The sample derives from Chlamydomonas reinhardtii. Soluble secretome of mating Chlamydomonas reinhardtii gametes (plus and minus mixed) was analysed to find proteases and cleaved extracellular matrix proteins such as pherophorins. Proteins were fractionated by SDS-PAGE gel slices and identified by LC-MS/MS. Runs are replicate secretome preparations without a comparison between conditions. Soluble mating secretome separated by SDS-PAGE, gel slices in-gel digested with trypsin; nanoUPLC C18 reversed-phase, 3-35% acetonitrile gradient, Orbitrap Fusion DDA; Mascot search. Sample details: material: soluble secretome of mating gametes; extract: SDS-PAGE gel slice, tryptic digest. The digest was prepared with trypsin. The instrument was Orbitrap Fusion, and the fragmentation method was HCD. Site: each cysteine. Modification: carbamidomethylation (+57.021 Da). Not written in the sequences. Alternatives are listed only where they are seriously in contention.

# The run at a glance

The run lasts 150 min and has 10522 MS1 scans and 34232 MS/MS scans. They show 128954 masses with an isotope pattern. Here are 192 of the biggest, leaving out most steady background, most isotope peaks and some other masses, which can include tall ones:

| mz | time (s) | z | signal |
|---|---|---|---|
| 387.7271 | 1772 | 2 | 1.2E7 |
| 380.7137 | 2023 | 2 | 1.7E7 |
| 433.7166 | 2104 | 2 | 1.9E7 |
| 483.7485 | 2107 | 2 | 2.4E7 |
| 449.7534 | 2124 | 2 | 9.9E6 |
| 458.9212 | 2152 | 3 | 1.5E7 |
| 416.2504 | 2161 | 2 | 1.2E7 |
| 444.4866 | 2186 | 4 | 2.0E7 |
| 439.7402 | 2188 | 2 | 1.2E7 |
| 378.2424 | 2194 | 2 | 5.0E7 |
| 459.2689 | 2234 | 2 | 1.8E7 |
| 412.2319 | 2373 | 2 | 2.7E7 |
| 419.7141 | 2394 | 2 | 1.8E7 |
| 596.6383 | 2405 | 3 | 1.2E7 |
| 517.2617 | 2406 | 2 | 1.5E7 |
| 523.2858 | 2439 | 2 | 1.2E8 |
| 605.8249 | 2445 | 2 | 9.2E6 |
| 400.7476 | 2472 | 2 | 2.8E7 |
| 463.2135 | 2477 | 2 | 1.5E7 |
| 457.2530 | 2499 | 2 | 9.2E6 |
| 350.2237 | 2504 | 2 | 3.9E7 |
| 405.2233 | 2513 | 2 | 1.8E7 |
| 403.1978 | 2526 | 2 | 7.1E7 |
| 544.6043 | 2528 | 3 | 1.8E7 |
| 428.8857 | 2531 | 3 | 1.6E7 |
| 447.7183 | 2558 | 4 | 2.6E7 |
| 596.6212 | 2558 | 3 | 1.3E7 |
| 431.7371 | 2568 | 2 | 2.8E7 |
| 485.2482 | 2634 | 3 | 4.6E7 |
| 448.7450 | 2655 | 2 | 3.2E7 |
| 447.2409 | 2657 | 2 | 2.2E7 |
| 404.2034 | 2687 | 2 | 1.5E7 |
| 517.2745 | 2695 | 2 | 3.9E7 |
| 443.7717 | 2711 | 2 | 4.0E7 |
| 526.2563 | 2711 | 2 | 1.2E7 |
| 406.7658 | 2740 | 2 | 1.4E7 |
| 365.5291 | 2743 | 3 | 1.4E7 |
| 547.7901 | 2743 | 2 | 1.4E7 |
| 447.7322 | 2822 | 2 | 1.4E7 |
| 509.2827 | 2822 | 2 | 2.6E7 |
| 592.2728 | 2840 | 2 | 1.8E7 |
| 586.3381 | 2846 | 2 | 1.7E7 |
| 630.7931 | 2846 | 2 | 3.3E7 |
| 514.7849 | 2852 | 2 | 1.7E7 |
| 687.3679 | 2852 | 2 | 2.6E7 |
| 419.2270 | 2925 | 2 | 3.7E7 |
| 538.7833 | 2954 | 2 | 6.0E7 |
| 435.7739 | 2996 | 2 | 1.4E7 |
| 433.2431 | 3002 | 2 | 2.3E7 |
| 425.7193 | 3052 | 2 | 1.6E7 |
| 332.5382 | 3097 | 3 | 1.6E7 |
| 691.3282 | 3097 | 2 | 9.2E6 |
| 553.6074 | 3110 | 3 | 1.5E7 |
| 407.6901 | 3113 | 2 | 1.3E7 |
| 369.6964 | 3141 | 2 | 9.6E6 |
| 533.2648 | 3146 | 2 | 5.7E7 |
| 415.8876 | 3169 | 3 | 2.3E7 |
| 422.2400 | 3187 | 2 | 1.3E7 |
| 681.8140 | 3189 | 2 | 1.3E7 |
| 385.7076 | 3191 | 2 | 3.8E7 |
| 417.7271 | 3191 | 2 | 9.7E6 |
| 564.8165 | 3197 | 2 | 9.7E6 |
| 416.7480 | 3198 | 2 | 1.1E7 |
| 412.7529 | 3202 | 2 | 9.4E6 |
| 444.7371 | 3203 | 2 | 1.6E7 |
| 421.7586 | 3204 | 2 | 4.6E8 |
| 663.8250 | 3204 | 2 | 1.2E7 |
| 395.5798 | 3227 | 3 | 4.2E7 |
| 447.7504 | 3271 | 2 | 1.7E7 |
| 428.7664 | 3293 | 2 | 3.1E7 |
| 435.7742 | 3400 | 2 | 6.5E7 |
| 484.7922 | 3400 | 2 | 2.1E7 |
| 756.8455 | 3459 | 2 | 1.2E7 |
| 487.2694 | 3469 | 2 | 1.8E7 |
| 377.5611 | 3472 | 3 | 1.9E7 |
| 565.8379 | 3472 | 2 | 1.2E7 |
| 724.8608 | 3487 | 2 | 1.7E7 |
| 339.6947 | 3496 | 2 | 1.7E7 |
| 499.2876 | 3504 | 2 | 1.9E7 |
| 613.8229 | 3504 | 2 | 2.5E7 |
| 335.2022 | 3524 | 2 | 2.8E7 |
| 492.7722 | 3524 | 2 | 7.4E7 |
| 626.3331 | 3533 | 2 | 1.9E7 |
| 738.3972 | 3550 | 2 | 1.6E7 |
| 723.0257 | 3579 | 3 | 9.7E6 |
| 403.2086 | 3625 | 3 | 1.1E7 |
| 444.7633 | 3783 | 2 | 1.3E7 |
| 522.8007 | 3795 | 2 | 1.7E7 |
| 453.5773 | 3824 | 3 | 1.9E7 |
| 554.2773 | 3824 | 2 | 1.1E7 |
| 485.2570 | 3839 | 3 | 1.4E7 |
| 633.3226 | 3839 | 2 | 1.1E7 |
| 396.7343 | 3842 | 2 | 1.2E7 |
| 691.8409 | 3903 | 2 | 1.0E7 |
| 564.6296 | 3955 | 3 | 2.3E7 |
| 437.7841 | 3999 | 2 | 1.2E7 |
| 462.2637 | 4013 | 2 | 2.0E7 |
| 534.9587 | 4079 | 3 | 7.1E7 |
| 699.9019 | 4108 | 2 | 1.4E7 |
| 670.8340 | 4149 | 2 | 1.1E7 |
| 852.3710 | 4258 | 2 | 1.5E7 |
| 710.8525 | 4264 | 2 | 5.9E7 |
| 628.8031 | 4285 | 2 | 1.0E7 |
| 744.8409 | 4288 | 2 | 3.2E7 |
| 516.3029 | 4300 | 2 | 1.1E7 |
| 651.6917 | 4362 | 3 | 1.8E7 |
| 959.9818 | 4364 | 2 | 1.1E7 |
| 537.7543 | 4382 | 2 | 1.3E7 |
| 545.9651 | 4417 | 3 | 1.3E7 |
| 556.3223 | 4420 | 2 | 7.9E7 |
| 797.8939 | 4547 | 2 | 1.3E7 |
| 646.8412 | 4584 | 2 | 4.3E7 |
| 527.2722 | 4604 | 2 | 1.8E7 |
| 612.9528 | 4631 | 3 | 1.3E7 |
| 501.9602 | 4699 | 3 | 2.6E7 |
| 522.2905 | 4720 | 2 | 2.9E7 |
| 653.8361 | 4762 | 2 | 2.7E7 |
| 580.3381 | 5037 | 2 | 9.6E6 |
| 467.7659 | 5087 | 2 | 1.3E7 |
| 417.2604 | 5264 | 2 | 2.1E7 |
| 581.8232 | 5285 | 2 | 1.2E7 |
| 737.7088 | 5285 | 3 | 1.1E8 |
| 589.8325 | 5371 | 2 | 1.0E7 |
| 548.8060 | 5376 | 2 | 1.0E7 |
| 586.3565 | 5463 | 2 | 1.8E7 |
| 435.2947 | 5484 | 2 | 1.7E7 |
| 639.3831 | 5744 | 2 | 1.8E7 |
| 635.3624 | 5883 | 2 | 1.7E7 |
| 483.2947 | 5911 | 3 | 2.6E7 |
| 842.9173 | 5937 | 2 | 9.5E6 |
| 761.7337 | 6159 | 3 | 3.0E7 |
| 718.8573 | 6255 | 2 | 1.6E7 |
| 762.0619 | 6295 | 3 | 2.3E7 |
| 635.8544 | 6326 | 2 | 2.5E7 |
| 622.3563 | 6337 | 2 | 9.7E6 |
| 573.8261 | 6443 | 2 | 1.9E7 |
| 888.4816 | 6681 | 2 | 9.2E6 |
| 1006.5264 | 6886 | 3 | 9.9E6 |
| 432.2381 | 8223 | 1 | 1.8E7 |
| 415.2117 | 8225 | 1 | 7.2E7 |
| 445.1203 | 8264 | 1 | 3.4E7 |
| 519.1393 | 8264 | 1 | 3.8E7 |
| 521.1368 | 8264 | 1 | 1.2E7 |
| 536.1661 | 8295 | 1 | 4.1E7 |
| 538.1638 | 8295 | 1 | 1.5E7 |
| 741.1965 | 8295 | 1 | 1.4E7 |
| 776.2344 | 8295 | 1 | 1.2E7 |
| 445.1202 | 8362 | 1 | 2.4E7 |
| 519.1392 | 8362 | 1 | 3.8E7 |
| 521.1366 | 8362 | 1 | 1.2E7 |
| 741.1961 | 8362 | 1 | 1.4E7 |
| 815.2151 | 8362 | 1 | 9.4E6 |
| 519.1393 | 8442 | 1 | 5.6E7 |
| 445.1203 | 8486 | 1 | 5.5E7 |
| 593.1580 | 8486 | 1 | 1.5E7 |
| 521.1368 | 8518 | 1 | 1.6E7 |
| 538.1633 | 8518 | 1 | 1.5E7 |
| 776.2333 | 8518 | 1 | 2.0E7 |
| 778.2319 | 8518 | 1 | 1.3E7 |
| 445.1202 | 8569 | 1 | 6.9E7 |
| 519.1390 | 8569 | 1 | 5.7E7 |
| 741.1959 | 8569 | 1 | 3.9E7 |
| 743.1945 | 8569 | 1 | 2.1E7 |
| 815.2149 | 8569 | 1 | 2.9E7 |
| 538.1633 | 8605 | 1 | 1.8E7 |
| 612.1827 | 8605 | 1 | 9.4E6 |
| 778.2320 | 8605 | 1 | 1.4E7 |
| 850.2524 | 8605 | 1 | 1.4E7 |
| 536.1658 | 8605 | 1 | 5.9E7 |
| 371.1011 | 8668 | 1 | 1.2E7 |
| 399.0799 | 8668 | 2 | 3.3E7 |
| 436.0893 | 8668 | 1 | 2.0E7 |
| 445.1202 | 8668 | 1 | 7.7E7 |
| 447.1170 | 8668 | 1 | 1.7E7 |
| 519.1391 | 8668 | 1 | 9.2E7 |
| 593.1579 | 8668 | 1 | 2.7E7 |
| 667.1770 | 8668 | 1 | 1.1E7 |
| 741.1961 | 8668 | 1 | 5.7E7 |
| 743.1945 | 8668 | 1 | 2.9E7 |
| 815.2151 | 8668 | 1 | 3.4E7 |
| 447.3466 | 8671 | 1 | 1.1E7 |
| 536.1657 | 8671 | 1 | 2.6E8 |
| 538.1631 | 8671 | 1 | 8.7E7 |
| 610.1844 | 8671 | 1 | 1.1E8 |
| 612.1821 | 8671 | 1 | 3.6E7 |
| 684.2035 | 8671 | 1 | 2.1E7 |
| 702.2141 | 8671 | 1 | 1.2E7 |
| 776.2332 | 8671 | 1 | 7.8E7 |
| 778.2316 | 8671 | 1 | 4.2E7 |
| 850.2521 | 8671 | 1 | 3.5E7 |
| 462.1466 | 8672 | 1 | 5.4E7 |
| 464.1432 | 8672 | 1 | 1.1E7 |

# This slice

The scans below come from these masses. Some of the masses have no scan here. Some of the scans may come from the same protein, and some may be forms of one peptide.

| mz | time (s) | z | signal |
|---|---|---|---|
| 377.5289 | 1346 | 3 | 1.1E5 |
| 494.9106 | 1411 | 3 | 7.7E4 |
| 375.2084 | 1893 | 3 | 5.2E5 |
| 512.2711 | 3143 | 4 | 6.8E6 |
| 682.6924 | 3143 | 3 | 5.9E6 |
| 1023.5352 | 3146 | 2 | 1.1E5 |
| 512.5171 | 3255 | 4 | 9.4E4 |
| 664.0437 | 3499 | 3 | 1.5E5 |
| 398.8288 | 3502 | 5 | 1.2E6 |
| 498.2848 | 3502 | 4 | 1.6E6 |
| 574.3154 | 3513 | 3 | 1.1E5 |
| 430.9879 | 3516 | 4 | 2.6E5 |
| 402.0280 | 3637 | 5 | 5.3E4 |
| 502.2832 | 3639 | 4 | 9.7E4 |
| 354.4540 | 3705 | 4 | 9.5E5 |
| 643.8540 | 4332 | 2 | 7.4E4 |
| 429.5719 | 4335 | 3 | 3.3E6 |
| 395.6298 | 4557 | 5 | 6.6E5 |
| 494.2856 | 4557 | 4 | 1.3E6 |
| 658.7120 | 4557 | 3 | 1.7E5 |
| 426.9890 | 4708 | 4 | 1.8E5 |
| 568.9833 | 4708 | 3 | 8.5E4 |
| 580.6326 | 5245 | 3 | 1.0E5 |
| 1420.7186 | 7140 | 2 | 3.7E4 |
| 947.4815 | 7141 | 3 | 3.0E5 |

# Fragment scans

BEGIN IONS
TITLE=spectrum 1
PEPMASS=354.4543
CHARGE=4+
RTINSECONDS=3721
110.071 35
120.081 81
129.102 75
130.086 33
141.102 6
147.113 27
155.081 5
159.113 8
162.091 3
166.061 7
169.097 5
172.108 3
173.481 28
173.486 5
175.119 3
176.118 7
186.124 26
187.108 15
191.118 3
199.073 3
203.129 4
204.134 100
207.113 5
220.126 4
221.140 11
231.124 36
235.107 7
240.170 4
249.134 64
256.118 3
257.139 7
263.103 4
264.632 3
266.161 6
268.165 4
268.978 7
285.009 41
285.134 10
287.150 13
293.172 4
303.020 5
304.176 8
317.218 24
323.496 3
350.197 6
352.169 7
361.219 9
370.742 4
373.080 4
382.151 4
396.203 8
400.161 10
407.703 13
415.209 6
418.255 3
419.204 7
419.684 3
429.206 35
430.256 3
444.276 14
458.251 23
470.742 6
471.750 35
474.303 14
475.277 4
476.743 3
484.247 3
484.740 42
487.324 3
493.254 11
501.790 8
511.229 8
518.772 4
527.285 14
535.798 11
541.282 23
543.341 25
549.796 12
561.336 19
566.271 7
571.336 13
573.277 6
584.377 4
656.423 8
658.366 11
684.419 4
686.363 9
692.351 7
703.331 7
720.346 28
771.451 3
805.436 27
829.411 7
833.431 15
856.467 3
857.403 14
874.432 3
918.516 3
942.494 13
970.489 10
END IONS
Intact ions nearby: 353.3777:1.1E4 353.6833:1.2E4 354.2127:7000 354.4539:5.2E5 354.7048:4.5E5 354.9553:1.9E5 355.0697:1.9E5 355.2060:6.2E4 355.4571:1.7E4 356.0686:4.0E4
Annotated peaks:
* 147.113 = y1 +K
* 204.134 = y2 +G
* 317.218 = y3 +I
* 159.113 = y3²⁺
* 487.324 = y5 +GL
* 584.377 = y6 +P
* 370.742 = y7²⁺ +R
* 444.276 = y8²⁺ +F
* 501.790 = y9²⁺ +D
* 266.161 = b2 +KH
* 264.632 = b4²⁺ +FD
* 493.254 = b8²⁺
* 549.796 = b9²⁺ +L
* 129.102 = y1-H2O
* 130.086 = y1-NH3
* 186.124 = y2-H2O
* 187.108 = y2-NH3
* 249.134 = b2-NH3
* 396.203 = b3-NH3
* 511.229 = b4-NH3
* 256.118 = b4-NH3²⁺
* 407.703 = b6-NH3²⁺
* 484.247 = b8-H2O²⁺
* 484.740 = b8-NH3²⁺
* 541.282 = b9-NH3²⁺
* 350.197 = p-NH3⁴⁺
* 155.081 = internal-PG
* 235.107 = internal-FD-CO
* 257.139 = internal-HF-CO
* 263.103 = internal-FD
* 268.165 = internal-PGL
* 285.134 = internal-HF
* 304.176 = internal-FR
* 400.161 = internal-HFD
* 419.204 = internal-DFR
* 458.251 = internal-FRPG
* 566.271 = internal-FDFR
* 110.071 = imm(H)
* 120.081 = imm(F)
Potential peptides:
  KHFDFRPGLIGK, 0.99
From: S-adenosylmethionine synthase (METM, A8HYU5)

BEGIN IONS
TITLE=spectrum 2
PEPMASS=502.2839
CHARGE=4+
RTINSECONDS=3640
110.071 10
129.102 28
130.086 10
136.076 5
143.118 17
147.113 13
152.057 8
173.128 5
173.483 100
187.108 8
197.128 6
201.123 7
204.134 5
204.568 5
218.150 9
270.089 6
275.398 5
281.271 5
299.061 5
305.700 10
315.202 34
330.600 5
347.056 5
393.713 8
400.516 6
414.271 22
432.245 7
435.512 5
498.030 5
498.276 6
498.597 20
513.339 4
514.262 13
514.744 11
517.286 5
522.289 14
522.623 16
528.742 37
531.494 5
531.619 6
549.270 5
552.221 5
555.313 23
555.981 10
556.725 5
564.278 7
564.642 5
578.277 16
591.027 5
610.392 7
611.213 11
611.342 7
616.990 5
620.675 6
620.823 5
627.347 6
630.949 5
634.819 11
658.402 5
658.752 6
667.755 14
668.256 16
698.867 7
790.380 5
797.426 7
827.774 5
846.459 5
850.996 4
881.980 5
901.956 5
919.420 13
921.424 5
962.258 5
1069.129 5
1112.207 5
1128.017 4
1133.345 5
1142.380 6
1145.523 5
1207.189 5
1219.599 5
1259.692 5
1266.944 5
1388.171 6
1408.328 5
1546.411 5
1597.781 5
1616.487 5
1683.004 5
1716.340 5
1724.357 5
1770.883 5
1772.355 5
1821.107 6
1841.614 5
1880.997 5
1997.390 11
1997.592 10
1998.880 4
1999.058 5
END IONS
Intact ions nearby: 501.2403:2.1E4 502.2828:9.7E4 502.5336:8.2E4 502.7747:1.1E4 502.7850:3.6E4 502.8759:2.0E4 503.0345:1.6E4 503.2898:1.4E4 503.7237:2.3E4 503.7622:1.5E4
Annotated peaks:
* 147.113 = y1 +K
* 218.150 = y2 +A
* 315.202 = y3 +P
* 414.271 = y4 +V
* 513.339 = y5 +V
* 610.392 = y6 +P
* 305.700 = y6²⁺
* 514.262 = b4
* 627.347 = b5 +L
* 790.380 = b6 +M[Dioxidation]
* 919.420 = b7 +E
* 528.742 = b8²⁺ +H
* 578.277 = b9²⁺ +V
* 634.819 = b10²⁺ +I
* 698.867 = b11²⁺ +K
* 498.597 = b12³⁺ +P
* 531.619 = b13³⁺ +V
* 846.459 = b14²⁺ +V
* 564.642 = b14³⁺
* 620.675 = b16³⁺ +PA
* 129.102 = y1-H2O
* 130.086 = y1-NH3
* 201.123 = y2-NH3
* 498.030 = p-NH3⁴⁺
* 110.071 = imm(H)
* 498.276 = p-NH3⁴⁺ 13C
Potential peptides:
  IREDLM[Dioxidation]EHVIKPVVPAK, 0.90
From: S-adenosylmethionine synthase (METM, A8HYU5)

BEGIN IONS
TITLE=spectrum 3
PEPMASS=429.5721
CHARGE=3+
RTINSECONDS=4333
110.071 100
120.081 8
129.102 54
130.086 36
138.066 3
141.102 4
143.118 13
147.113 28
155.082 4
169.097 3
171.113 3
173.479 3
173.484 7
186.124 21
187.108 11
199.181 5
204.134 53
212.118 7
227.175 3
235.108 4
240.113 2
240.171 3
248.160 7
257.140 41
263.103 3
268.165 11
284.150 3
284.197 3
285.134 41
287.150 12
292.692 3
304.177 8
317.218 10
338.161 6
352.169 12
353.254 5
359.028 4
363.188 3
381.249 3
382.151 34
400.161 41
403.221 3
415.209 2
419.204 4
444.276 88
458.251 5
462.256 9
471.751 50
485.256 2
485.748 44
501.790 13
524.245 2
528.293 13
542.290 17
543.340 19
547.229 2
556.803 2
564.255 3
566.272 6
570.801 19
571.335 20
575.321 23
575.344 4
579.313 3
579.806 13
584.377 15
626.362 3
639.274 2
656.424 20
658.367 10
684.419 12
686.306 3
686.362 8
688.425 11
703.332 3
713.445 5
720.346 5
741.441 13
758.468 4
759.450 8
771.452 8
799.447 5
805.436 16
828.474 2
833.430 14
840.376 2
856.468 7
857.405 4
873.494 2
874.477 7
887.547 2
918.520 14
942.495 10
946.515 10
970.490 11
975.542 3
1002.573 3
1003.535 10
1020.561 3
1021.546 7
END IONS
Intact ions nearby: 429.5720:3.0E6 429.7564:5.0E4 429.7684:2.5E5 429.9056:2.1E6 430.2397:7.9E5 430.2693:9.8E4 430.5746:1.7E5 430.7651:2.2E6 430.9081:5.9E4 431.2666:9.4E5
Against scan 1, the neutral mass is about 128.09 Da lighter. Shared peaks include that scan's y1, y2, y3, y6, y8²⁺ and y9²⁺. Moved by the same mass, divided by the ion's charge: that scan's b9²⁺ to 485.748 (b8²⁺ here).
Annotated peaks:
* 147.113 = y1 +K
* 204.134 = y2 +G
* 317.218 = y3 +I
* 584.377 = y6 +PGL
* 292.692 = y6²⁺
* 887.547 = y8 +FR
* 444.276 = y8²⁺
* 1002.573 = y9 +D
* 501.790 = y9²⁺
* 575.321 = y10²⁺ +F
* 285.134 = b2 +HF
* 400.161 = b3 +D
* 547.229 = b4 +F
* 703.332 = b5 +R
* 352.169 = b5²⁺
* 857.405 = b7 +PG
* 970.490 = b8 +L
* 485.748 = b8²⁺
* 542.290 = b9²⁺ +I
* 570.801 = b10²⁺ +G
* 129.102 = y1-H2O
* 130.086 = y1-NH3
* 186.124 = y2-H2O
* 187.108 = y2-NH3
* 382.151 = b3-H2O
* 686.306 = b5-NH3
* 840.376 = b7-NH3
* 257.140 = a2
* 942.495 = a8
* 143.118 = internal-GL-CO
* 155.082 = internal-PG
* 171.113 = internal-GL
* 199.181 = internal-LI-CO
* 227.175 = internal-LI
* 235.108 = internal-FD-CO
* 263.103 = internal-FD
* 268.165 = internal-PGL
* 284.197 = internal-GLI
* 304.177 = internal-FR
* 381.249 = internal-PGLI
* 419.204 = internal-DFR
* 458.251 = internal-FRPG
* 566.272 = internal-FDFR
* 110.071 = imm(H)
* 120.081 = imm(F)
Potential peptides:
  HFDFRPGLIGK, 0.99
From: S-adenosylmethionine synthase (METM, A8HYU5)

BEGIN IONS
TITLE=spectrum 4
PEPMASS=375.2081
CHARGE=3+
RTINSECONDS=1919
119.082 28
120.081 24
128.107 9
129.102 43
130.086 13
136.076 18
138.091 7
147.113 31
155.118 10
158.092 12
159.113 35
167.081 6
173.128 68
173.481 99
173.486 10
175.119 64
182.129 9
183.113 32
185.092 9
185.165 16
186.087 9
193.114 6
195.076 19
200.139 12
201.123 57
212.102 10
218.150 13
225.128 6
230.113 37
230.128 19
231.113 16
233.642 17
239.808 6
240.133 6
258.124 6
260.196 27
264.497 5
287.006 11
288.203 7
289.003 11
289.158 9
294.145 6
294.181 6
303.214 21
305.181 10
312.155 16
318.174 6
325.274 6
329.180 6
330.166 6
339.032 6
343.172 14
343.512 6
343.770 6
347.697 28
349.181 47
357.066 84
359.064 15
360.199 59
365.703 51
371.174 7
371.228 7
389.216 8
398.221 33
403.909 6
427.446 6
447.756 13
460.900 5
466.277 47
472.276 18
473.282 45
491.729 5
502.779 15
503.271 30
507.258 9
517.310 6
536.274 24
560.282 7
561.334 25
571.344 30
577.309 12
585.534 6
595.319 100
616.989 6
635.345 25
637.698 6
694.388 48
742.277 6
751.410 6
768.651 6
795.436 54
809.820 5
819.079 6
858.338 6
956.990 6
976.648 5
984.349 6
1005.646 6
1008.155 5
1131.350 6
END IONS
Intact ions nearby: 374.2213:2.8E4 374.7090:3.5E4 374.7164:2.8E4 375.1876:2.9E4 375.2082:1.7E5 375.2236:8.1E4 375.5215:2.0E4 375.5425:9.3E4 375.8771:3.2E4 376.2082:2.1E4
Annotated peaks:
* 175.119 = y1 +R
* 303.214 = y2 +K
* 466.277 = y3 +Y
* 233.642 = y3²⁺
* 595.319 = y4 +E
* 694.388 = y5 +V
* 347.697 = y5²⁺
* 795.436 = y6 +T
* 398.221 = y6²⁺
* 447.756 = y7²⁺ +V
* 230.113 = b2 +TQ
* 329.180 = b3 +V
* 158.092 = y1-NH3
* 225.128 = y3-NH3²⁺
* 577.309 = y4-H2O
* 289.158 = y4-H2O²⁺
* 389.216 = y6-H2O²⁺
* 502.779 = y8-H2O²⁺
* 503.271 = y8-NH3²⁺
* 212.102 = b2-H2O
* 312.155 = b3-NH3
* 330.166 = internal-TVE
* 136.076 = imm(Y)
Potential peptides:
  TQVTVEYKR, 0.99
From: S-adenosylmethionine synthase (METM, A8HYU5)

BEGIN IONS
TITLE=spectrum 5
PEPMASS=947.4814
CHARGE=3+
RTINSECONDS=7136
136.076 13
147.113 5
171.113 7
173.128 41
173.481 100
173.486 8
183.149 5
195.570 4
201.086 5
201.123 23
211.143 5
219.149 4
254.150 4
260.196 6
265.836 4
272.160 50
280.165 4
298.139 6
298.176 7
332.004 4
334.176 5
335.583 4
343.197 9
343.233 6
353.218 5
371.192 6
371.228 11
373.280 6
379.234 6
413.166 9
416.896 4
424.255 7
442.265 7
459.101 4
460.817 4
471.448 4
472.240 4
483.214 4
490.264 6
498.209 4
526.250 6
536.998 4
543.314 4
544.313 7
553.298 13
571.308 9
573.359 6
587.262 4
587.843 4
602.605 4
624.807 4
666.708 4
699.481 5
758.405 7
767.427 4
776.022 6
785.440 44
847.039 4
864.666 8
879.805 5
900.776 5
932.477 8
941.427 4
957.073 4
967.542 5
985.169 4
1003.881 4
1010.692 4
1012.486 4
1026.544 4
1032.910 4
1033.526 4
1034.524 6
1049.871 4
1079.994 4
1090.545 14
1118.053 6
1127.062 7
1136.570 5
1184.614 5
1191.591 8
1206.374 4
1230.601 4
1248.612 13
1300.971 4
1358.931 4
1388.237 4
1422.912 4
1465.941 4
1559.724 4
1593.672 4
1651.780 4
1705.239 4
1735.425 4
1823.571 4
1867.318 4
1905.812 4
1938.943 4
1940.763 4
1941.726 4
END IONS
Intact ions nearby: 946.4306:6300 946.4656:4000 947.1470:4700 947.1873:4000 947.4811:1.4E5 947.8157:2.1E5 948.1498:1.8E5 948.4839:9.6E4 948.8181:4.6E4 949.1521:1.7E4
Annotated peaks:
* 147.113 = y1 +K
* 260.196 = y2 +L
* 373.280 = y3 +I
* 573.359 = y5 +AE
* 785.440 = y7 +PD
* 932.477 = y8 +M[Oxidation]
* 1033.526 = y9 +T
* 1090.545 = y10 +G
* 1191.591 = y11 +T
* 1248.612 = y12 +G
* 624.807 = y12²⁺
* 201.123 = b2 +SI
* 272.160 = b3 +A
* 371.228 = b4 +V
* 442.265 = b5 +A
* 571.308 = b6 +E
* 967.542 = b10
* 767.427 = y7-H2O
* 1026.544 = y10-CH4SO
* 1184.614 = y12-CH4SO
* 1230.601 = y12-H2O
* 1127.062 = y21-NH3²⁺
* 254.150 = b3-H2O
* 353.218 = b4-H2O
* 424.255 = b5-H2O
* 553.298 = b6-H2O
* 173.128 = a2
* 343.233 = a4
* 543.314 = a6
* 171.113 = internal-AV
* 183.149 = internal-PL-CO
* 201.086 = internal-AE
* 211.143 = internal-PL
* 280.165 = internal-PLS-H2O
* 298.139 = internal-AEP
* 298.176 = internal-PLS
* 334.176 = internal-SVF
* 371.192 = internal-AVAE
* 413.166 = internal-PDAE
* 526.250 = internal-PDAEI
* 544.313 = internal-PLSVF
* 136.076 = imm(Y)
Potential peptides:
  SIAVAEPLSVFVDTYGTGTM[Oxidation]PDAEILK, 0.99
From: S-adenosylmethionine synthase (METM, A8HYU5)

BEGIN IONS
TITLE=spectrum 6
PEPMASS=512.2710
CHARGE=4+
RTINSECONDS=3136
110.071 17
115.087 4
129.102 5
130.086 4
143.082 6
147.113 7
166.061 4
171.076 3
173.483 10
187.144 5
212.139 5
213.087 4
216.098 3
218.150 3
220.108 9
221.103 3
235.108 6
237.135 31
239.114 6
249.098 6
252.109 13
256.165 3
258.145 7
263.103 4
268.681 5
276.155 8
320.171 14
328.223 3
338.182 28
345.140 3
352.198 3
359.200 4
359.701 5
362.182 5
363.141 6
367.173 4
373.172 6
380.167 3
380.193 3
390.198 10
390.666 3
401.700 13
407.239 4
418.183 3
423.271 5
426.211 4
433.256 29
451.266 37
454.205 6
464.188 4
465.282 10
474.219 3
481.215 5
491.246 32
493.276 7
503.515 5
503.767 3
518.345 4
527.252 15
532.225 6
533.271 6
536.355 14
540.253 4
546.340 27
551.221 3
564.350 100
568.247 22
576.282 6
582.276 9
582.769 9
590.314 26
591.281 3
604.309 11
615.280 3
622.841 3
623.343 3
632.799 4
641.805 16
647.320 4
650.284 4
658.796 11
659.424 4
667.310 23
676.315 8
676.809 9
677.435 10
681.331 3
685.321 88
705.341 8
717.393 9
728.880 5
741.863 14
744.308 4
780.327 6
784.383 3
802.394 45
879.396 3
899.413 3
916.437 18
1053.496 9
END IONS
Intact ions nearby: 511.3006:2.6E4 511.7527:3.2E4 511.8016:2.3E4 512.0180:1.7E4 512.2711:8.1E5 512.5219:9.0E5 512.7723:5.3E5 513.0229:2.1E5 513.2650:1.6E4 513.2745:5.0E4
Annotated peaks:
* 147.113 = y1 +K
* 276.155 = y2 +E
* 390.198 = y3 +N
* 491.246 = y4 +T
* 590.314 = y5 +V
* 705.341 = y6 +D
* 802.394 = y7 +P
* 401.700 = y7²⁺
* 916.437 = y8 +N
* 1053.496 = y9 +H
* 527.252 = y9²⁺
* 591.281 = y10²⁺ +Q
* 641.805 = y11²⁺ +T
* 685.321 = y12²⁺ +S
* 741.863 = y13²⁺ +I
* 237.135 = b2 +VH
* 338.182 = b3 +T
* 451.266 = b4 +I
* 564.350 = b5 +L
* 677.435 = b6 +I
* 622.841 = b11²⁺
* 728.880 = b13²⁺ +PD
* 129.102 = y1-H2O
* 130.086 = y1-NH3
* 258.145 = y2-H2O
* 373.172 = y3-NH3
* 474.219 = y4-NH3
* 784.383 = y7-H2O
* 899.413 = y8-NH3
* 582.276 = y10-H2O²⁺
* 582.769 = y10-NH3²⁺
* 632.799 = y11-H2O²⁺
* 676.315 = y12-H2O²⁺
* 676.809 = y12-NH3²⁺
* 320.171 = b3-H2O
* 546.340 = b5-H2O
* 659.424 = b6-H2O
* 423.271 = a4
* 536.355 = a5
* 213.087 = internal-PD
* 216.098 = internal-TN
* 221.103 = internal-HT-H2O
* 239.114 = internal-HT
* 252.109 = internal-HN
* 328.223 = internal-TIL
* 345.140 = internal-TNE
* 352.198 = internal-HTI
* 367.173 = internal-TQH
* 380.167 = internal-QHN
* 454.205 = internal-STQH
* 464.188 = internal-HNPD
* 465.282 = internal-HTIL
* 481.215 = internal-TQHN
* 110.071 = imm(H)
* 623.343 = b11²⁺ 13C
Potential peptides:
  VHTILISTQHNPDVTNEK, 0.99
From: S-adenosylmethionine synthase (METM, A8HYU5)

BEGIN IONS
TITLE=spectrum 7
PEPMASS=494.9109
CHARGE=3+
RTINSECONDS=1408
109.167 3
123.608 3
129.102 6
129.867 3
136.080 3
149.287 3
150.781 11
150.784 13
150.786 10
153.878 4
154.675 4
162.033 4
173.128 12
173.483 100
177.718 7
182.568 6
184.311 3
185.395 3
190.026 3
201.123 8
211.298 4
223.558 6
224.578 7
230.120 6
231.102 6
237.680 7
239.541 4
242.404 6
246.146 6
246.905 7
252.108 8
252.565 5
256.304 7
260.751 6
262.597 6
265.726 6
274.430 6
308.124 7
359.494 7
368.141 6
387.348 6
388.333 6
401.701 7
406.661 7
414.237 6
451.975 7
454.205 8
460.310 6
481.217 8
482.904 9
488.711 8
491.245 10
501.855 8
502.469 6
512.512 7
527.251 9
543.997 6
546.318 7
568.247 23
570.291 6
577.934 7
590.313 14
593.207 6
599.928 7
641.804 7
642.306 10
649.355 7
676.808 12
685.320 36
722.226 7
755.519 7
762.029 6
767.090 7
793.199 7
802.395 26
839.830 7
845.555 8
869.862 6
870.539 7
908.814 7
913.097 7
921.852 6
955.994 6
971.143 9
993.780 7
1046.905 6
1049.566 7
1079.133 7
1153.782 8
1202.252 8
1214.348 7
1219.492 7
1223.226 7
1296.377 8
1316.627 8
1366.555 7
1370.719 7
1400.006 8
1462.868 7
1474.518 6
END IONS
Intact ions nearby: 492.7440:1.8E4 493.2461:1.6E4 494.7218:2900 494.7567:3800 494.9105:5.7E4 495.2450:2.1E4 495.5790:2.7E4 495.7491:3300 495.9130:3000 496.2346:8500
Against scan 6, this peptide measures about 563.34 Da lighter. The peaks in common include scan 6's y4, y5, y7, y7²⁺, y9²⁺, y11²⁺ and y12²⁺.
Annotated peaks:
* 491.245 = y4
* 590.313 = y5 +V
* 802.395 = y7 +PD
* 401.701 = y7²⁺
* 527.251 = y9²⁺ +HN
* 641.804 = y11²⁺ +TQ
* 685.320 = y12²⁺ +S
* 201.123 = b2 +IS
* 129.102 = y1-H2O
* 676.808 = y12-NH3²⁺
* 173.128 = a2
* 642.306 = y11²⁺ 13C
Potential peptides:
  ISTQHNPDVTNEK, 0.99
From: S-adenosylmethionine synthase (METM, A8HYU5)

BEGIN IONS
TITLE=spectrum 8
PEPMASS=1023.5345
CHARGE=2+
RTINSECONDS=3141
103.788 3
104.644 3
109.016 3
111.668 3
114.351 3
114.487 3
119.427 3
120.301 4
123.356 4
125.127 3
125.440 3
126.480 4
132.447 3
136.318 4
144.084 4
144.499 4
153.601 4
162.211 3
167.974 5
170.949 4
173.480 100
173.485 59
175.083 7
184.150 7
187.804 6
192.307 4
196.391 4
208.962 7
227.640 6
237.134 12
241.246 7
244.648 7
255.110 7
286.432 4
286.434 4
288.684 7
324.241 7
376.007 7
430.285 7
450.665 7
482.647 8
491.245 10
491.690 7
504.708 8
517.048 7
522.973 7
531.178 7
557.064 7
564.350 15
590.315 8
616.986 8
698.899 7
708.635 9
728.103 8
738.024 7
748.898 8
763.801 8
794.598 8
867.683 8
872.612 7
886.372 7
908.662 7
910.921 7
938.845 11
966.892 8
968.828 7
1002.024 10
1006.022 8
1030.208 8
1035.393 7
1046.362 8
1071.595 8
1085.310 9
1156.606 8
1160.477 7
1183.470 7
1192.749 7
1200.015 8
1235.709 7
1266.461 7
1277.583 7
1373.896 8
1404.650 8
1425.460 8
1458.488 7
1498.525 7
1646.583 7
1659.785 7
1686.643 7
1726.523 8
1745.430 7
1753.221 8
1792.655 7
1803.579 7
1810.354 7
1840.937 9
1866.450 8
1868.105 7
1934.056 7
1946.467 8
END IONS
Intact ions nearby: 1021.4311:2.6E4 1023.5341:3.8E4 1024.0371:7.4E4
The same neutral mass as scan 6, in a different charge state and at about the same time. Recurring here: that scan's b2, b5, y4 and y5.
Annotated peaks:
* 491.245 = y4
* 590.315 = y5 +V
* 237.134 = b2 +VH
* 564.350 = b5 +TIL
Potential peptides:
  VHTILISTQHNPDVTNEK, 0.60
  another sequence or form, 0.40
From: S-adenosylmethionine synthase (METM, A8HYU5), if the peptide is right

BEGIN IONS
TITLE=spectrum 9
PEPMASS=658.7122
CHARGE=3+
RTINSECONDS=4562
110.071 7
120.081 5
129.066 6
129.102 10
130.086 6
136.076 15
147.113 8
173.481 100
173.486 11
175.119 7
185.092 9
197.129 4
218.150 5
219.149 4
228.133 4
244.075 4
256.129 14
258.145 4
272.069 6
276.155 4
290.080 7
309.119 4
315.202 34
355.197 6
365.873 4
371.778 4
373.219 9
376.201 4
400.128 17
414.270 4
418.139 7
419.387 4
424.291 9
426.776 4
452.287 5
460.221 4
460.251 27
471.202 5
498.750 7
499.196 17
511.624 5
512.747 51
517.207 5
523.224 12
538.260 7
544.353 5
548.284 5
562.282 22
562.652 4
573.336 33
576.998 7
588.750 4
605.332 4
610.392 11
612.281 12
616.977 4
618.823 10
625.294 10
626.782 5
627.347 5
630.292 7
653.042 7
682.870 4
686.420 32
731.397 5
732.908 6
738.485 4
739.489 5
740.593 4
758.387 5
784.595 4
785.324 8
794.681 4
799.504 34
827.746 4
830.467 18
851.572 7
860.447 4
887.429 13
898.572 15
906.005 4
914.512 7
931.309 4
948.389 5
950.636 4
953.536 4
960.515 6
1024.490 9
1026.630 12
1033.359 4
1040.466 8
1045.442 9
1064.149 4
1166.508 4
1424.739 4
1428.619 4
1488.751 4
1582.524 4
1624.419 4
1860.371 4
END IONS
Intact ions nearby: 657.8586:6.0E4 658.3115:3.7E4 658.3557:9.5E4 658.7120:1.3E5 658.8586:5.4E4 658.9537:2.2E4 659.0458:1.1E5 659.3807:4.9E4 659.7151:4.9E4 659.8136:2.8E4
Against scan 2, the neutral mass is about 31.99 Da lighter. Recurring here: that scan's b5, y1, y2, y3, y4 and y6. Moved by the same mass, divided by the ion's charge: that scan's b6 to 758.387, b7 to 887.429, b8²⁺ to 512.747, b9²⁺ to 562.282, b10²⁺ to 618.823.
Annotated peaks:
* 147.113 = y1 +K
* 218.150 = y2 +A
* 315.202 = y3 +P
* 414.270 = y4 +V
* 610.392 = y6 +PV
* 738.485 = y7 +K
* 851.572 = y8 +I
* 950.636 = y9 +V
* 544.353 = y10²⁺ +H
* 627.347 = b5
* 758.387 = b6 +M
* 887.429 = b7 +E
* 1024.490 = b8 +H
* 512.747 = b8²⁺
* 562.282 = b9²⁺ +V
* 618.823 = b10²⁺ +I
* 682.870 = b11²⁺ +K
* 731.397 = b12²⁺ +P
* 830.467 = b14²⁺ +VV
* 914.512 = b16²⁺ +PA
* 129.102 = y1-H2O
* 130.086 = y1-NH3
* 906.005 = b16-NH3²⁺
* 653.042 = p-NH3³⁺
* 424.291 = internal-KPVV
* 110.071 = imm(H)
Potential peptides:
  IREDLMEHVIKPVVPAK, 0.99
From: S-adenosylmethionine synthase (METM, A8HYU5)

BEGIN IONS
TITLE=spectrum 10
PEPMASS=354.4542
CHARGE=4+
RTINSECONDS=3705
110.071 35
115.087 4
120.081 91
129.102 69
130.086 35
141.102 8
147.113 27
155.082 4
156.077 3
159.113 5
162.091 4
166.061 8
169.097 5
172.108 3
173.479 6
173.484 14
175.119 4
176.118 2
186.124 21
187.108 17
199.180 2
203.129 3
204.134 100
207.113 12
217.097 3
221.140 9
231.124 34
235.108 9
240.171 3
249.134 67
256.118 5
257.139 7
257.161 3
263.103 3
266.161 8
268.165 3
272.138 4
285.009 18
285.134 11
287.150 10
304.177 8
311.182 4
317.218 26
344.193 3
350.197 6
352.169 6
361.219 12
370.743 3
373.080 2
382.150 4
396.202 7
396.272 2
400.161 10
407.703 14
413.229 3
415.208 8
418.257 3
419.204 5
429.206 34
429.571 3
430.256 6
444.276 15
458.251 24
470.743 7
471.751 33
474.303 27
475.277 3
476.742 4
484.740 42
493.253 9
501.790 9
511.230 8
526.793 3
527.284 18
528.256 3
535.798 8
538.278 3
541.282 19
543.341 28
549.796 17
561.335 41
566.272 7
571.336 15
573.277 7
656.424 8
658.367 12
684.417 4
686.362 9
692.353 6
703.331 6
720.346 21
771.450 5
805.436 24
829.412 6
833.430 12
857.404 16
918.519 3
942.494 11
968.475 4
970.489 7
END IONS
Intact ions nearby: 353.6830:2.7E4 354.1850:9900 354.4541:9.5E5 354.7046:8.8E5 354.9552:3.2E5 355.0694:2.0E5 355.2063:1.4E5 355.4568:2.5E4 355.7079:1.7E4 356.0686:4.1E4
Same precursor as scan 1 and at about the same time. The peaks in common include scan 1's b9²⁺, y1, y2, y3, y3²⁺, y7²⁺, y8²⁺ and y9²⁺.
Annotated peaks:
* 147.113 = y1 +K
* 204.134 = y2 +G
* 317.218 = y3 +I
* 159.113 = y3²⁺
* 370.743 = y7²⁺
* 444.276 = y8²⁺ +F
* 501.790 = y9²⁺ +D
* 429.571 = y11³⁺ +HF
* 266.161 = b2 +KH
* 413.229 = b3 +F
* 528.256 = b4 +D
* 493.253 = b8²⁺
* 549.796 = b9²⁺ +L
* 129.102 = y1-H2O
* 130.086 = y1-NH3
* 186.124 = y2-H2O
* 187.108 = y2-NH3
* 249.134 = b2-NH3
* 396.202 = b3-NH3
* 511.230 = b4-NH3
* 256.118 = b4-NH3²⁺
* 407.703 = b6-NH3²⁺
* 968.475 = b8-NH3
* 484.740 = b8-NH3²⁺
* 541.282 = b9-NH3²⁺
* 350.197 = p-NH3⁴⁺
* 155.082 = internal-PG
* 235.108 = internal-FD-CO
* 257.139 = internal-HF-CO
* 263.103 = internal-FD
* 268.165 = internal-PGL
* 285.134 = internal-HF
* 304.177 = internal-FR
* 311.182 = internal-RPG
* 400.161 = internal-HFD
* 419.204 = internal-DFR
* 458.251 = internal-FRPG
* 566.272 = internal-FDFR
* 110.071 = imm(H)
* 120.081 = imm(F)
Potential peptides:
  KHFDFRPGLIGK, 0.99
From: S-adenosylmethionine synthase (METM, A8HYU5)

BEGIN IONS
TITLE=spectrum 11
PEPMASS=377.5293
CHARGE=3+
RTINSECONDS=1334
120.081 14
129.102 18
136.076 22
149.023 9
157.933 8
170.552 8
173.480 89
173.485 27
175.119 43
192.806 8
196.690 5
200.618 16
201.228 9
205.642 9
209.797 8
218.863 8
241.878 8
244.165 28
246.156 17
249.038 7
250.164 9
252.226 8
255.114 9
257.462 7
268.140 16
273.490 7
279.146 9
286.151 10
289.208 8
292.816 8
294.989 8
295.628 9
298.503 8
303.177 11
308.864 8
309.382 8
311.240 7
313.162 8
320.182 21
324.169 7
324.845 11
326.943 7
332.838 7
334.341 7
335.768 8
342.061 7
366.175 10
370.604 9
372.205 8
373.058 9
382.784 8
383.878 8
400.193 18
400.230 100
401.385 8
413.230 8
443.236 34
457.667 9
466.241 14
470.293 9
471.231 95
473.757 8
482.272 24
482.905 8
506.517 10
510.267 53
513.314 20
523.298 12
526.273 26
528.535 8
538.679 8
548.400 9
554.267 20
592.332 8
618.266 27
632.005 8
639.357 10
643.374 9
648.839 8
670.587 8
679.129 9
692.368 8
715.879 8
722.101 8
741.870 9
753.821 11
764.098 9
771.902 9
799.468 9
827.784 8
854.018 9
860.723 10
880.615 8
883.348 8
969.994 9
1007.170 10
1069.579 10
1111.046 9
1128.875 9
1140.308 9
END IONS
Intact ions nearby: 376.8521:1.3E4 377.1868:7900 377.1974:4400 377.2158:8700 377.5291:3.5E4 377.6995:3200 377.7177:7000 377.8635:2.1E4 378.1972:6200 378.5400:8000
Annotated peaks:
* 175.119 = y1 +R
* 303.177 = y2 +Q
* 400.230 = y3 +P
* 200.618 = y3²⁺
* 513.314 = y4 +I
* 286.151 = b2 +RE
* 400.193 = b4 +GG
* 471.231 = b5 +A
* 618.266 = b6 +M[Oxidation]
* 366.175 = b7²⁺ +I
* 268.140 = b2-H2O
* 554.267 = b6-CH4SO
* 443.236 = a5
Potential peptides:
  REGGAM[Oxidation]IPQR, 0.99
From: S-adenosylmethionine synthase (METM, A8HYU5)

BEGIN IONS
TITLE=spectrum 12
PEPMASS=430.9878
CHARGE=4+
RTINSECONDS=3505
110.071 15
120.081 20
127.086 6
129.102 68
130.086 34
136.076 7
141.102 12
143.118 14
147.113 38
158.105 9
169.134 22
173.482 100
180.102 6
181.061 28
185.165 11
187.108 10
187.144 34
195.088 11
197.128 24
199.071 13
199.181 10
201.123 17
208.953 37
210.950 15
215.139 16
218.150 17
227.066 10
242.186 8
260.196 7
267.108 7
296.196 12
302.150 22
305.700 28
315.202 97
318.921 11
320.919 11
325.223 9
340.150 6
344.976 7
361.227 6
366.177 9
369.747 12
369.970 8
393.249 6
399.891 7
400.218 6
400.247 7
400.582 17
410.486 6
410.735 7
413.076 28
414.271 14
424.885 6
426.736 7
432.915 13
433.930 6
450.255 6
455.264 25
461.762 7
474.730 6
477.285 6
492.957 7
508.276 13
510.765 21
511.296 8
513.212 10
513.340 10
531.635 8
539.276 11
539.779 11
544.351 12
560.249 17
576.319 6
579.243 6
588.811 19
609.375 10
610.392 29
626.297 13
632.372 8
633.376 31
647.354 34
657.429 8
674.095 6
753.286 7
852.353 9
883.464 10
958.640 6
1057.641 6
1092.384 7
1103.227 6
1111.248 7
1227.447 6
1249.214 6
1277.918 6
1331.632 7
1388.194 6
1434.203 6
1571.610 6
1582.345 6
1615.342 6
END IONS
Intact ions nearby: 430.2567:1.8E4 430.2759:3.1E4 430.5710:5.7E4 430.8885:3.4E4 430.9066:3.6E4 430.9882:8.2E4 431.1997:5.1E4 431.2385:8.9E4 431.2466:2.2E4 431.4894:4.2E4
Relative to scan 9, this peptide measures about 253.19 Da lighter. Shared peaks include that scan's y1, y2, y3, y4, y6 and y10²⁺.
Annotated peaks:
* 147.113 = y1 +K
* 218.150 = y2 +A
* 315.202 = y3 +P
* 158.105 = y3²⁺
* 414.271 = y4 +V
* 513.340 = y5 +V
* 610.392 = y6 +P
* 305.700 = y6²⁺
* 369.747 = y7²⁺ +K
* 544.351 = y10²⁺ +HVI
* 455.264 = y12³⁺ +M[Oxidation]E
* 492.957 = y13³⁺ +L
* 369.970 = y13⁴⁺
* 129.102 = y1-H2O
* 130.086 = y1-NH3
* 201.123 = y2-NH3
* 227.066 = b2-H2O
* 340.150 = b3-H2O
* 753.286 = b6-H2O
* 852.353 = b7-H2O
* 296.196 = internal-PVV
* 325.223 = internal-KPV
* 366.177 = internal-EHV
* 393.249 = internal-PVVP
* 513.212 = internal-M[Oxidation]EHV
* 110.071 = imm(H)
Potential peptides:
  EDLM[Oxidation]EHVIKPVVPAK, 0.99
From: S-adenosylmethionine synthase (METM, A8HYU5)

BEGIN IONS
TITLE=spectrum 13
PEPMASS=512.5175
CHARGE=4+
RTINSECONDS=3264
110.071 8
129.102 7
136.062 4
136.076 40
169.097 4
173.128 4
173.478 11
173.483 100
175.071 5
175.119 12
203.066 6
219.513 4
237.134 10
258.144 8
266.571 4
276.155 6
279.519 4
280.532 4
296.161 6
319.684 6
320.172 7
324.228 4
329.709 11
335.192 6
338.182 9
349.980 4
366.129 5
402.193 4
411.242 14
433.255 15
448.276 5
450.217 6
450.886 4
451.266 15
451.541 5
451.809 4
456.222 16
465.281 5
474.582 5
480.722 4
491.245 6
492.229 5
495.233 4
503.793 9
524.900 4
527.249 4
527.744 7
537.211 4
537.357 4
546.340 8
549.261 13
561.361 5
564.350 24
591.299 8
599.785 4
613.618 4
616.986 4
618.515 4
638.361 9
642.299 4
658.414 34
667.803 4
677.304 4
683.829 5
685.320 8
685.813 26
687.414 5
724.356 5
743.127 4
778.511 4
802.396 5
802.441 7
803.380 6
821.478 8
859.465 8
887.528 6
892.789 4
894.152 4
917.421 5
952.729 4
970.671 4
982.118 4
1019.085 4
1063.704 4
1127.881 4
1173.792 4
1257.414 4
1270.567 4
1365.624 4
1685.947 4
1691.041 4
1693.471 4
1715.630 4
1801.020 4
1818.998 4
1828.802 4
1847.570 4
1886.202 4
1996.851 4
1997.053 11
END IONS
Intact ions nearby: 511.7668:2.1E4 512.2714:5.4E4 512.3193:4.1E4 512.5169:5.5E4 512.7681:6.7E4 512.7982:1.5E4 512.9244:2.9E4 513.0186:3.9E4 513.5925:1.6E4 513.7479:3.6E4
Against scan 6, the neutral mass is about 0.99 Da heavier. Shared peaks include that scan's b2, b3, b4, b5 and y2. Shifted by that mass, divided by the ion's charge: scan 6's y4 to 492.229, y5 to 591.299, y7 to 803.380, y7²⁺ to 402.193, y8 to 917.421.
Annotated peaks:
* 276.155 = y2 +EK
* 492.229 = y4 +TN[Deamidated]
* 591.299 = y5 +V
* 803.380 = y7 +PD
* 402.193 = y7²⁺
* 917.421 = y8 +N
* 527.744 = y9²⁺ +H
* 642.299 = y11²⁺ +TQ
* 685.813 = y12²⁺ +S
* 237.134 = b2 +VH
* 338.182 = b3 +T
* 451.266 = b4 +I
* 564.350 = b5 +L
* 129.102 = y1-H2O
* 258.144 = y2-H2O
* 677.304 = y12-NH3²⁺
* 320.172 = b3-H2O
* 546.340 = b5-H2O
* 465.281 = internal-HTIL
* 110.071 = imm(H)
Potential peptides:
  VHTILISTQHNPDVTN[Deamidated]EK, 0.95
From: S-adenosylmethionine synthase (METM, A8HYU5)

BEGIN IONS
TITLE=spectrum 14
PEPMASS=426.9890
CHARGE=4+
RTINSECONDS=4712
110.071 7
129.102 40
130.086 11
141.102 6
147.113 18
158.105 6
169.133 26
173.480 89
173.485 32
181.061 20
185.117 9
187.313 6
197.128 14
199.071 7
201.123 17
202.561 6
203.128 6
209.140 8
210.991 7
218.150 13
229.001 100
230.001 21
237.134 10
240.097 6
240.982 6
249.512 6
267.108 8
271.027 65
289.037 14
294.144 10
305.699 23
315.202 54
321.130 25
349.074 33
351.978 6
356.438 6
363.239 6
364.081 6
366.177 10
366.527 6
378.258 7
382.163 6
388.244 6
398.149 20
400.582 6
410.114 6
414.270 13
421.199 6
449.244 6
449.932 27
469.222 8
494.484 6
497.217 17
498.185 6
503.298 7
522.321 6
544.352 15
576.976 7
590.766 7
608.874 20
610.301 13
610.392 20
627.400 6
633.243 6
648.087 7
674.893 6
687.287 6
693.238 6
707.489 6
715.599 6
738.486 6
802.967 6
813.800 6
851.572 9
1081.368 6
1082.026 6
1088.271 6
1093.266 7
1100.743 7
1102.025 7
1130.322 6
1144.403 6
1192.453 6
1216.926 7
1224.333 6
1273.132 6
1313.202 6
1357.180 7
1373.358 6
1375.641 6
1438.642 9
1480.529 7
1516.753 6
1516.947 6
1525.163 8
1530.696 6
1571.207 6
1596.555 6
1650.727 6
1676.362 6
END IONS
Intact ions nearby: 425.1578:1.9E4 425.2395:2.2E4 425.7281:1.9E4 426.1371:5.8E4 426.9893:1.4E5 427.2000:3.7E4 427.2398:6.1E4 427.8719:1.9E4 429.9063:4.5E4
Relative to scan 12, this peptide measures about 16.00 Da lighter. The peaks in common include that scan's y1, y2, y3, y3²⁺, y4, y6, y6²⁺ and y10²⁺. Moved by the same mass, divided by the ion's charge: that scan's y12³⁺ to 449.932.
Annotated peaks:
* 147.113 = y1 +K
* 218.150 = y2 +A
* 315.202 = y3 +P
* 158.105 = y3²⁺
* 414.270 = y4 +V
* 610.392 = y6 +PV
* 305.699 = y6²⁺
* 738.486 = y7 +K
* 851.572 = y8 +I
* 544.352 = y10²⁺ +HV
* 363.239 = y10³⁺
* 608.874 = y11²⁺ +E
* 449.932 = y12³⁺ +M
* 129.102 = y1-H2O
* 130.086 = y1-NH3
* 201.123 = y2-NH3
* 366.177 = internal-EHV
* 398.149 = internal-MEH
* 497.217 = internal-MEHV
* 110.071 = imm(H)
Potential peptides:
  EDLMEHVIKPVVPAK, 0.99
From: S-adenosylmethionine synthase (METM, A8HYU5)

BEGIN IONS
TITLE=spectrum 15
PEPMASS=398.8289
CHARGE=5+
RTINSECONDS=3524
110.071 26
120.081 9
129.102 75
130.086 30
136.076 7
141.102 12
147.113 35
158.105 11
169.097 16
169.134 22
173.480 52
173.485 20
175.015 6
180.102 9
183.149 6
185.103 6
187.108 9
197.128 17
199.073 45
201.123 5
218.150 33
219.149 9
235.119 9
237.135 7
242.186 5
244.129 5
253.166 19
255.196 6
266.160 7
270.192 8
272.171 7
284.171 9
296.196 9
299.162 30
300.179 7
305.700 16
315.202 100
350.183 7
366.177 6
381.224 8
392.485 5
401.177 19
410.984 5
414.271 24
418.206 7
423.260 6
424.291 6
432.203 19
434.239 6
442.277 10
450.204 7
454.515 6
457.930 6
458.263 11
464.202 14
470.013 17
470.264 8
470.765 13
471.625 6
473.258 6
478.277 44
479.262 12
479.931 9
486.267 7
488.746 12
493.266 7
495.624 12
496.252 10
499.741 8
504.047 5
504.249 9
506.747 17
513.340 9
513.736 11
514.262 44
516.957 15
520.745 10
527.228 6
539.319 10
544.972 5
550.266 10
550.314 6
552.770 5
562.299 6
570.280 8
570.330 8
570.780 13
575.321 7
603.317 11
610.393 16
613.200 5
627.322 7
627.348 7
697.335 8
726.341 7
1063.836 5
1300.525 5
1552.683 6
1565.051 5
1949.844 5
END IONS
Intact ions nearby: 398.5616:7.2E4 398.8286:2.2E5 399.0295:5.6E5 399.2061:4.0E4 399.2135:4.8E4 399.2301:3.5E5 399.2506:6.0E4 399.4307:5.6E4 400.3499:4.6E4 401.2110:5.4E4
Compared with scan 9, the neutral mass is about 15.99 Da heavier. The peaks in common include scan 9's b5, y1, y2, y3, y4 and y6. Shifted by that mass, divided by the ion's charge: that scan's b8²⁺ to 520.745, b9²⁺ to 570.280.
Annotated peaks:
* 147.113 = y1 +K
* 218.150 = y2 +A
* 315.202 = y3 +P
* 158.105 = y3²⁺
* 414.271 = y4 +V
* 513.340 = y5 +V
* 610.393 = y6 +P
* 305.700 = y6²⁺
* 270.192 = b2 +IR
* 514.262 = b4 +ED
* 627.348 = b5 +L
* 520.745 = b8²⁺ +M[Oxidation]EH
* 570.280 = b9²⁺ +V
* 493.266 = b12³⁺ +IKP
* 129.102 = y1-H2O
* 130.086 = y1-NH3
* 201.123 = y2-NH3
* 253.166 = b2-NH3
* 381.224 = b3-H2O
* 496.252 = b4-H2O
* 486.267 = a4
* 296.196 = internal-PVV
* 366.177 = internal-EHV
* 401.177 = internal-RED
* 424.291 = internal-KPVV
* 479.262 = internal-EHVI
* 527.228 = internal-LM[Oxidation]EH
* 110.071 = imm(H)
Potential peptides:
  IREDLM[Oxidation]EHVIKPVVPAK, 0.99
From: S-adenosylmethionine synthase (METM, A8HYU5)

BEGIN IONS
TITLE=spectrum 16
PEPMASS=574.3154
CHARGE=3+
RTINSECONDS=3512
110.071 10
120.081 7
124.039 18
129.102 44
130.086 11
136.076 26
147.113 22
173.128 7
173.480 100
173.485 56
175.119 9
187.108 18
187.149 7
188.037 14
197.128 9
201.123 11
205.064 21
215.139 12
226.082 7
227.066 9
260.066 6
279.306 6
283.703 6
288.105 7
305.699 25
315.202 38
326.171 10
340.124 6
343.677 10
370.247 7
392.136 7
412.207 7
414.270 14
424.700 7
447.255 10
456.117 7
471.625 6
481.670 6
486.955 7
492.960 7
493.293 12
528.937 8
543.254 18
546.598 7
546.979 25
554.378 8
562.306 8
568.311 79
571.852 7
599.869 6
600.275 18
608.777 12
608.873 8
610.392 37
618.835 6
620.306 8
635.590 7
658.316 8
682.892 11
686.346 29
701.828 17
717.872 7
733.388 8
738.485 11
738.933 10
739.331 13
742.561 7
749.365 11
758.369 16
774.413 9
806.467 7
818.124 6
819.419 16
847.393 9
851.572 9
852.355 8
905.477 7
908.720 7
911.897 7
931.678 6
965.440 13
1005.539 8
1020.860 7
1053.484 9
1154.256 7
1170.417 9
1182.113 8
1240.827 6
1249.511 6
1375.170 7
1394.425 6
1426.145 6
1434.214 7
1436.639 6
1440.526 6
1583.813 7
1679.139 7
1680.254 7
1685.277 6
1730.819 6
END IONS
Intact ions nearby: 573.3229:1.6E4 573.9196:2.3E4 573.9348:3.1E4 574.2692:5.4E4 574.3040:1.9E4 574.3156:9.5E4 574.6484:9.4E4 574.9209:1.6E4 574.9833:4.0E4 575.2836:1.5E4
Same neutral mass as scan 12, in a different charge state and at about the same time. Shared peaks include that scan's y1, y3, y4, y6, y6²⁺ and y13³⁺.
Annotated peaks:
* 147.113 = y1 +K
* 315.202 = y3 +PA
* 414.270 = y4 +V
* 610.392 = y6 +PV
* 305.699 = y6²⁺
* 738.485 = y7 +K
* 851.572 = y8 +I
* 608.873 = y11²⁺ +EHV
* 738.933 = y13²⁺ +LM[Oxidation]
* 492.960 = y13³⁺
* 129.102 = y1-H2O
* 130.086 = y1-NH3
* 201.123 = y2-NH3
* 599.869 = y11-H2O²⁺
* 227.066 = b2-H2O
* 852.355 = b7-H2O
* 965.440 = b8-H2O
* 568.311 = p-H2O³⁺
* 110.071 = imm(H)
* 493.293 = y13³⁺ 13C
Potential peptides:
  EDLM[Oxidation]EHVIKPVVPAK, 0.99
From: S-adenosylmethionine synthase (METM, A8HYU5)

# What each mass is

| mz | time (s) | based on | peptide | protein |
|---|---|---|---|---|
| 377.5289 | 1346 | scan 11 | REGGAM[Oxidation]IPQR | METM |
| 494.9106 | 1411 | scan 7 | ISTQHNPDVTNEK | METM |
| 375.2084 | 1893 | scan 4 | TQVTVEYKR | METM |
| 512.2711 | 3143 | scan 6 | VHTILISTQHNPDVTNEK | METM |
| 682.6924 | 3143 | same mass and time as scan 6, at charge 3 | VHTILISTQHNPDVTNEK | METM |
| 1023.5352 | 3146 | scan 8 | VHTILISTQHNPDVTNEK (uncertain) | METM, if the peptide is right |
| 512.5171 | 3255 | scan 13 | VHTILISTQHNPDVTN[Deamidated]EK | METM |
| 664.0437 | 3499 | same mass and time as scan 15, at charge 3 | IREDLM[Oxidation]EHVIKPVVPAK | METM |
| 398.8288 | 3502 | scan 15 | IREDLM[Oxidation]EHVIKPVVPAK | METM |
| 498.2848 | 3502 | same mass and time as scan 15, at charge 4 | IREDLM[Oxidation]EHVIKPVVPAK | METM |
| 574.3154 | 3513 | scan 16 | EDLM[Oxidation]EHVIKPVVPAK | METM |
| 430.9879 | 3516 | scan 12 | EDLM[Oxidation]EHVIKPVVPAK | METM |
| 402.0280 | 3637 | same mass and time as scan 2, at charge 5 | IREDLM[Dioxidation]EHVIKPVVPAK | METM |
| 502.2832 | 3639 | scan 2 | IREDLM[Dioxidation]EHVIKPVVPAK | METM |
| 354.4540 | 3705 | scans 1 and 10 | KHFDFRPGLIGK | METM |
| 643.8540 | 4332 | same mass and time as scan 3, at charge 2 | HFDFRPGLIGK | METM |
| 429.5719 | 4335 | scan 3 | HFDFRPGLIGK | METM |
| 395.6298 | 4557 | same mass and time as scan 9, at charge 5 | IREDLMEHVIKPVVPAK | METM |
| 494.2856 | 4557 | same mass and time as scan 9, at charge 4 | IREDLMEHVIKPVVPAK | METM |
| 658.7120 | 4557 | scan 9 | IREDLMEHVIKPVVPAK | METM |
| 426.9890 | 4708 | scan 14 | EDLMEHVIKPVVPAK | METM |
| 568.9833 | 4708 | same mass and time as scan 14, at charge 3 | EDLMEHVIKPVVPAK | METM |
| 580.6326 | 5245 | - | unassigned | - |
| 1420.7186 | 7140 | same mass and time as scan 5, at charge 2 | SIAVAEPLSVFVDTYGTGTM[Oxidation]PDAEILK | METM |
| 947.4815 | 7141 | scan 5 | SIAVAEPLSVFVDTYGTGTM[Oxidation]PDAEILK | METM |

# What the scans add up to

- Scans 1, 2, 3, 4, 5, 6, 7, 9, 10, 11, 12, 13, 14, 15 and 16: 9 peptides of S-adenosylmethionine synthase (METM, A8HYU5). These scans cover residues 173-225, 312-338 and 342-353 of its 390 residues. Scan 8 may belong here too.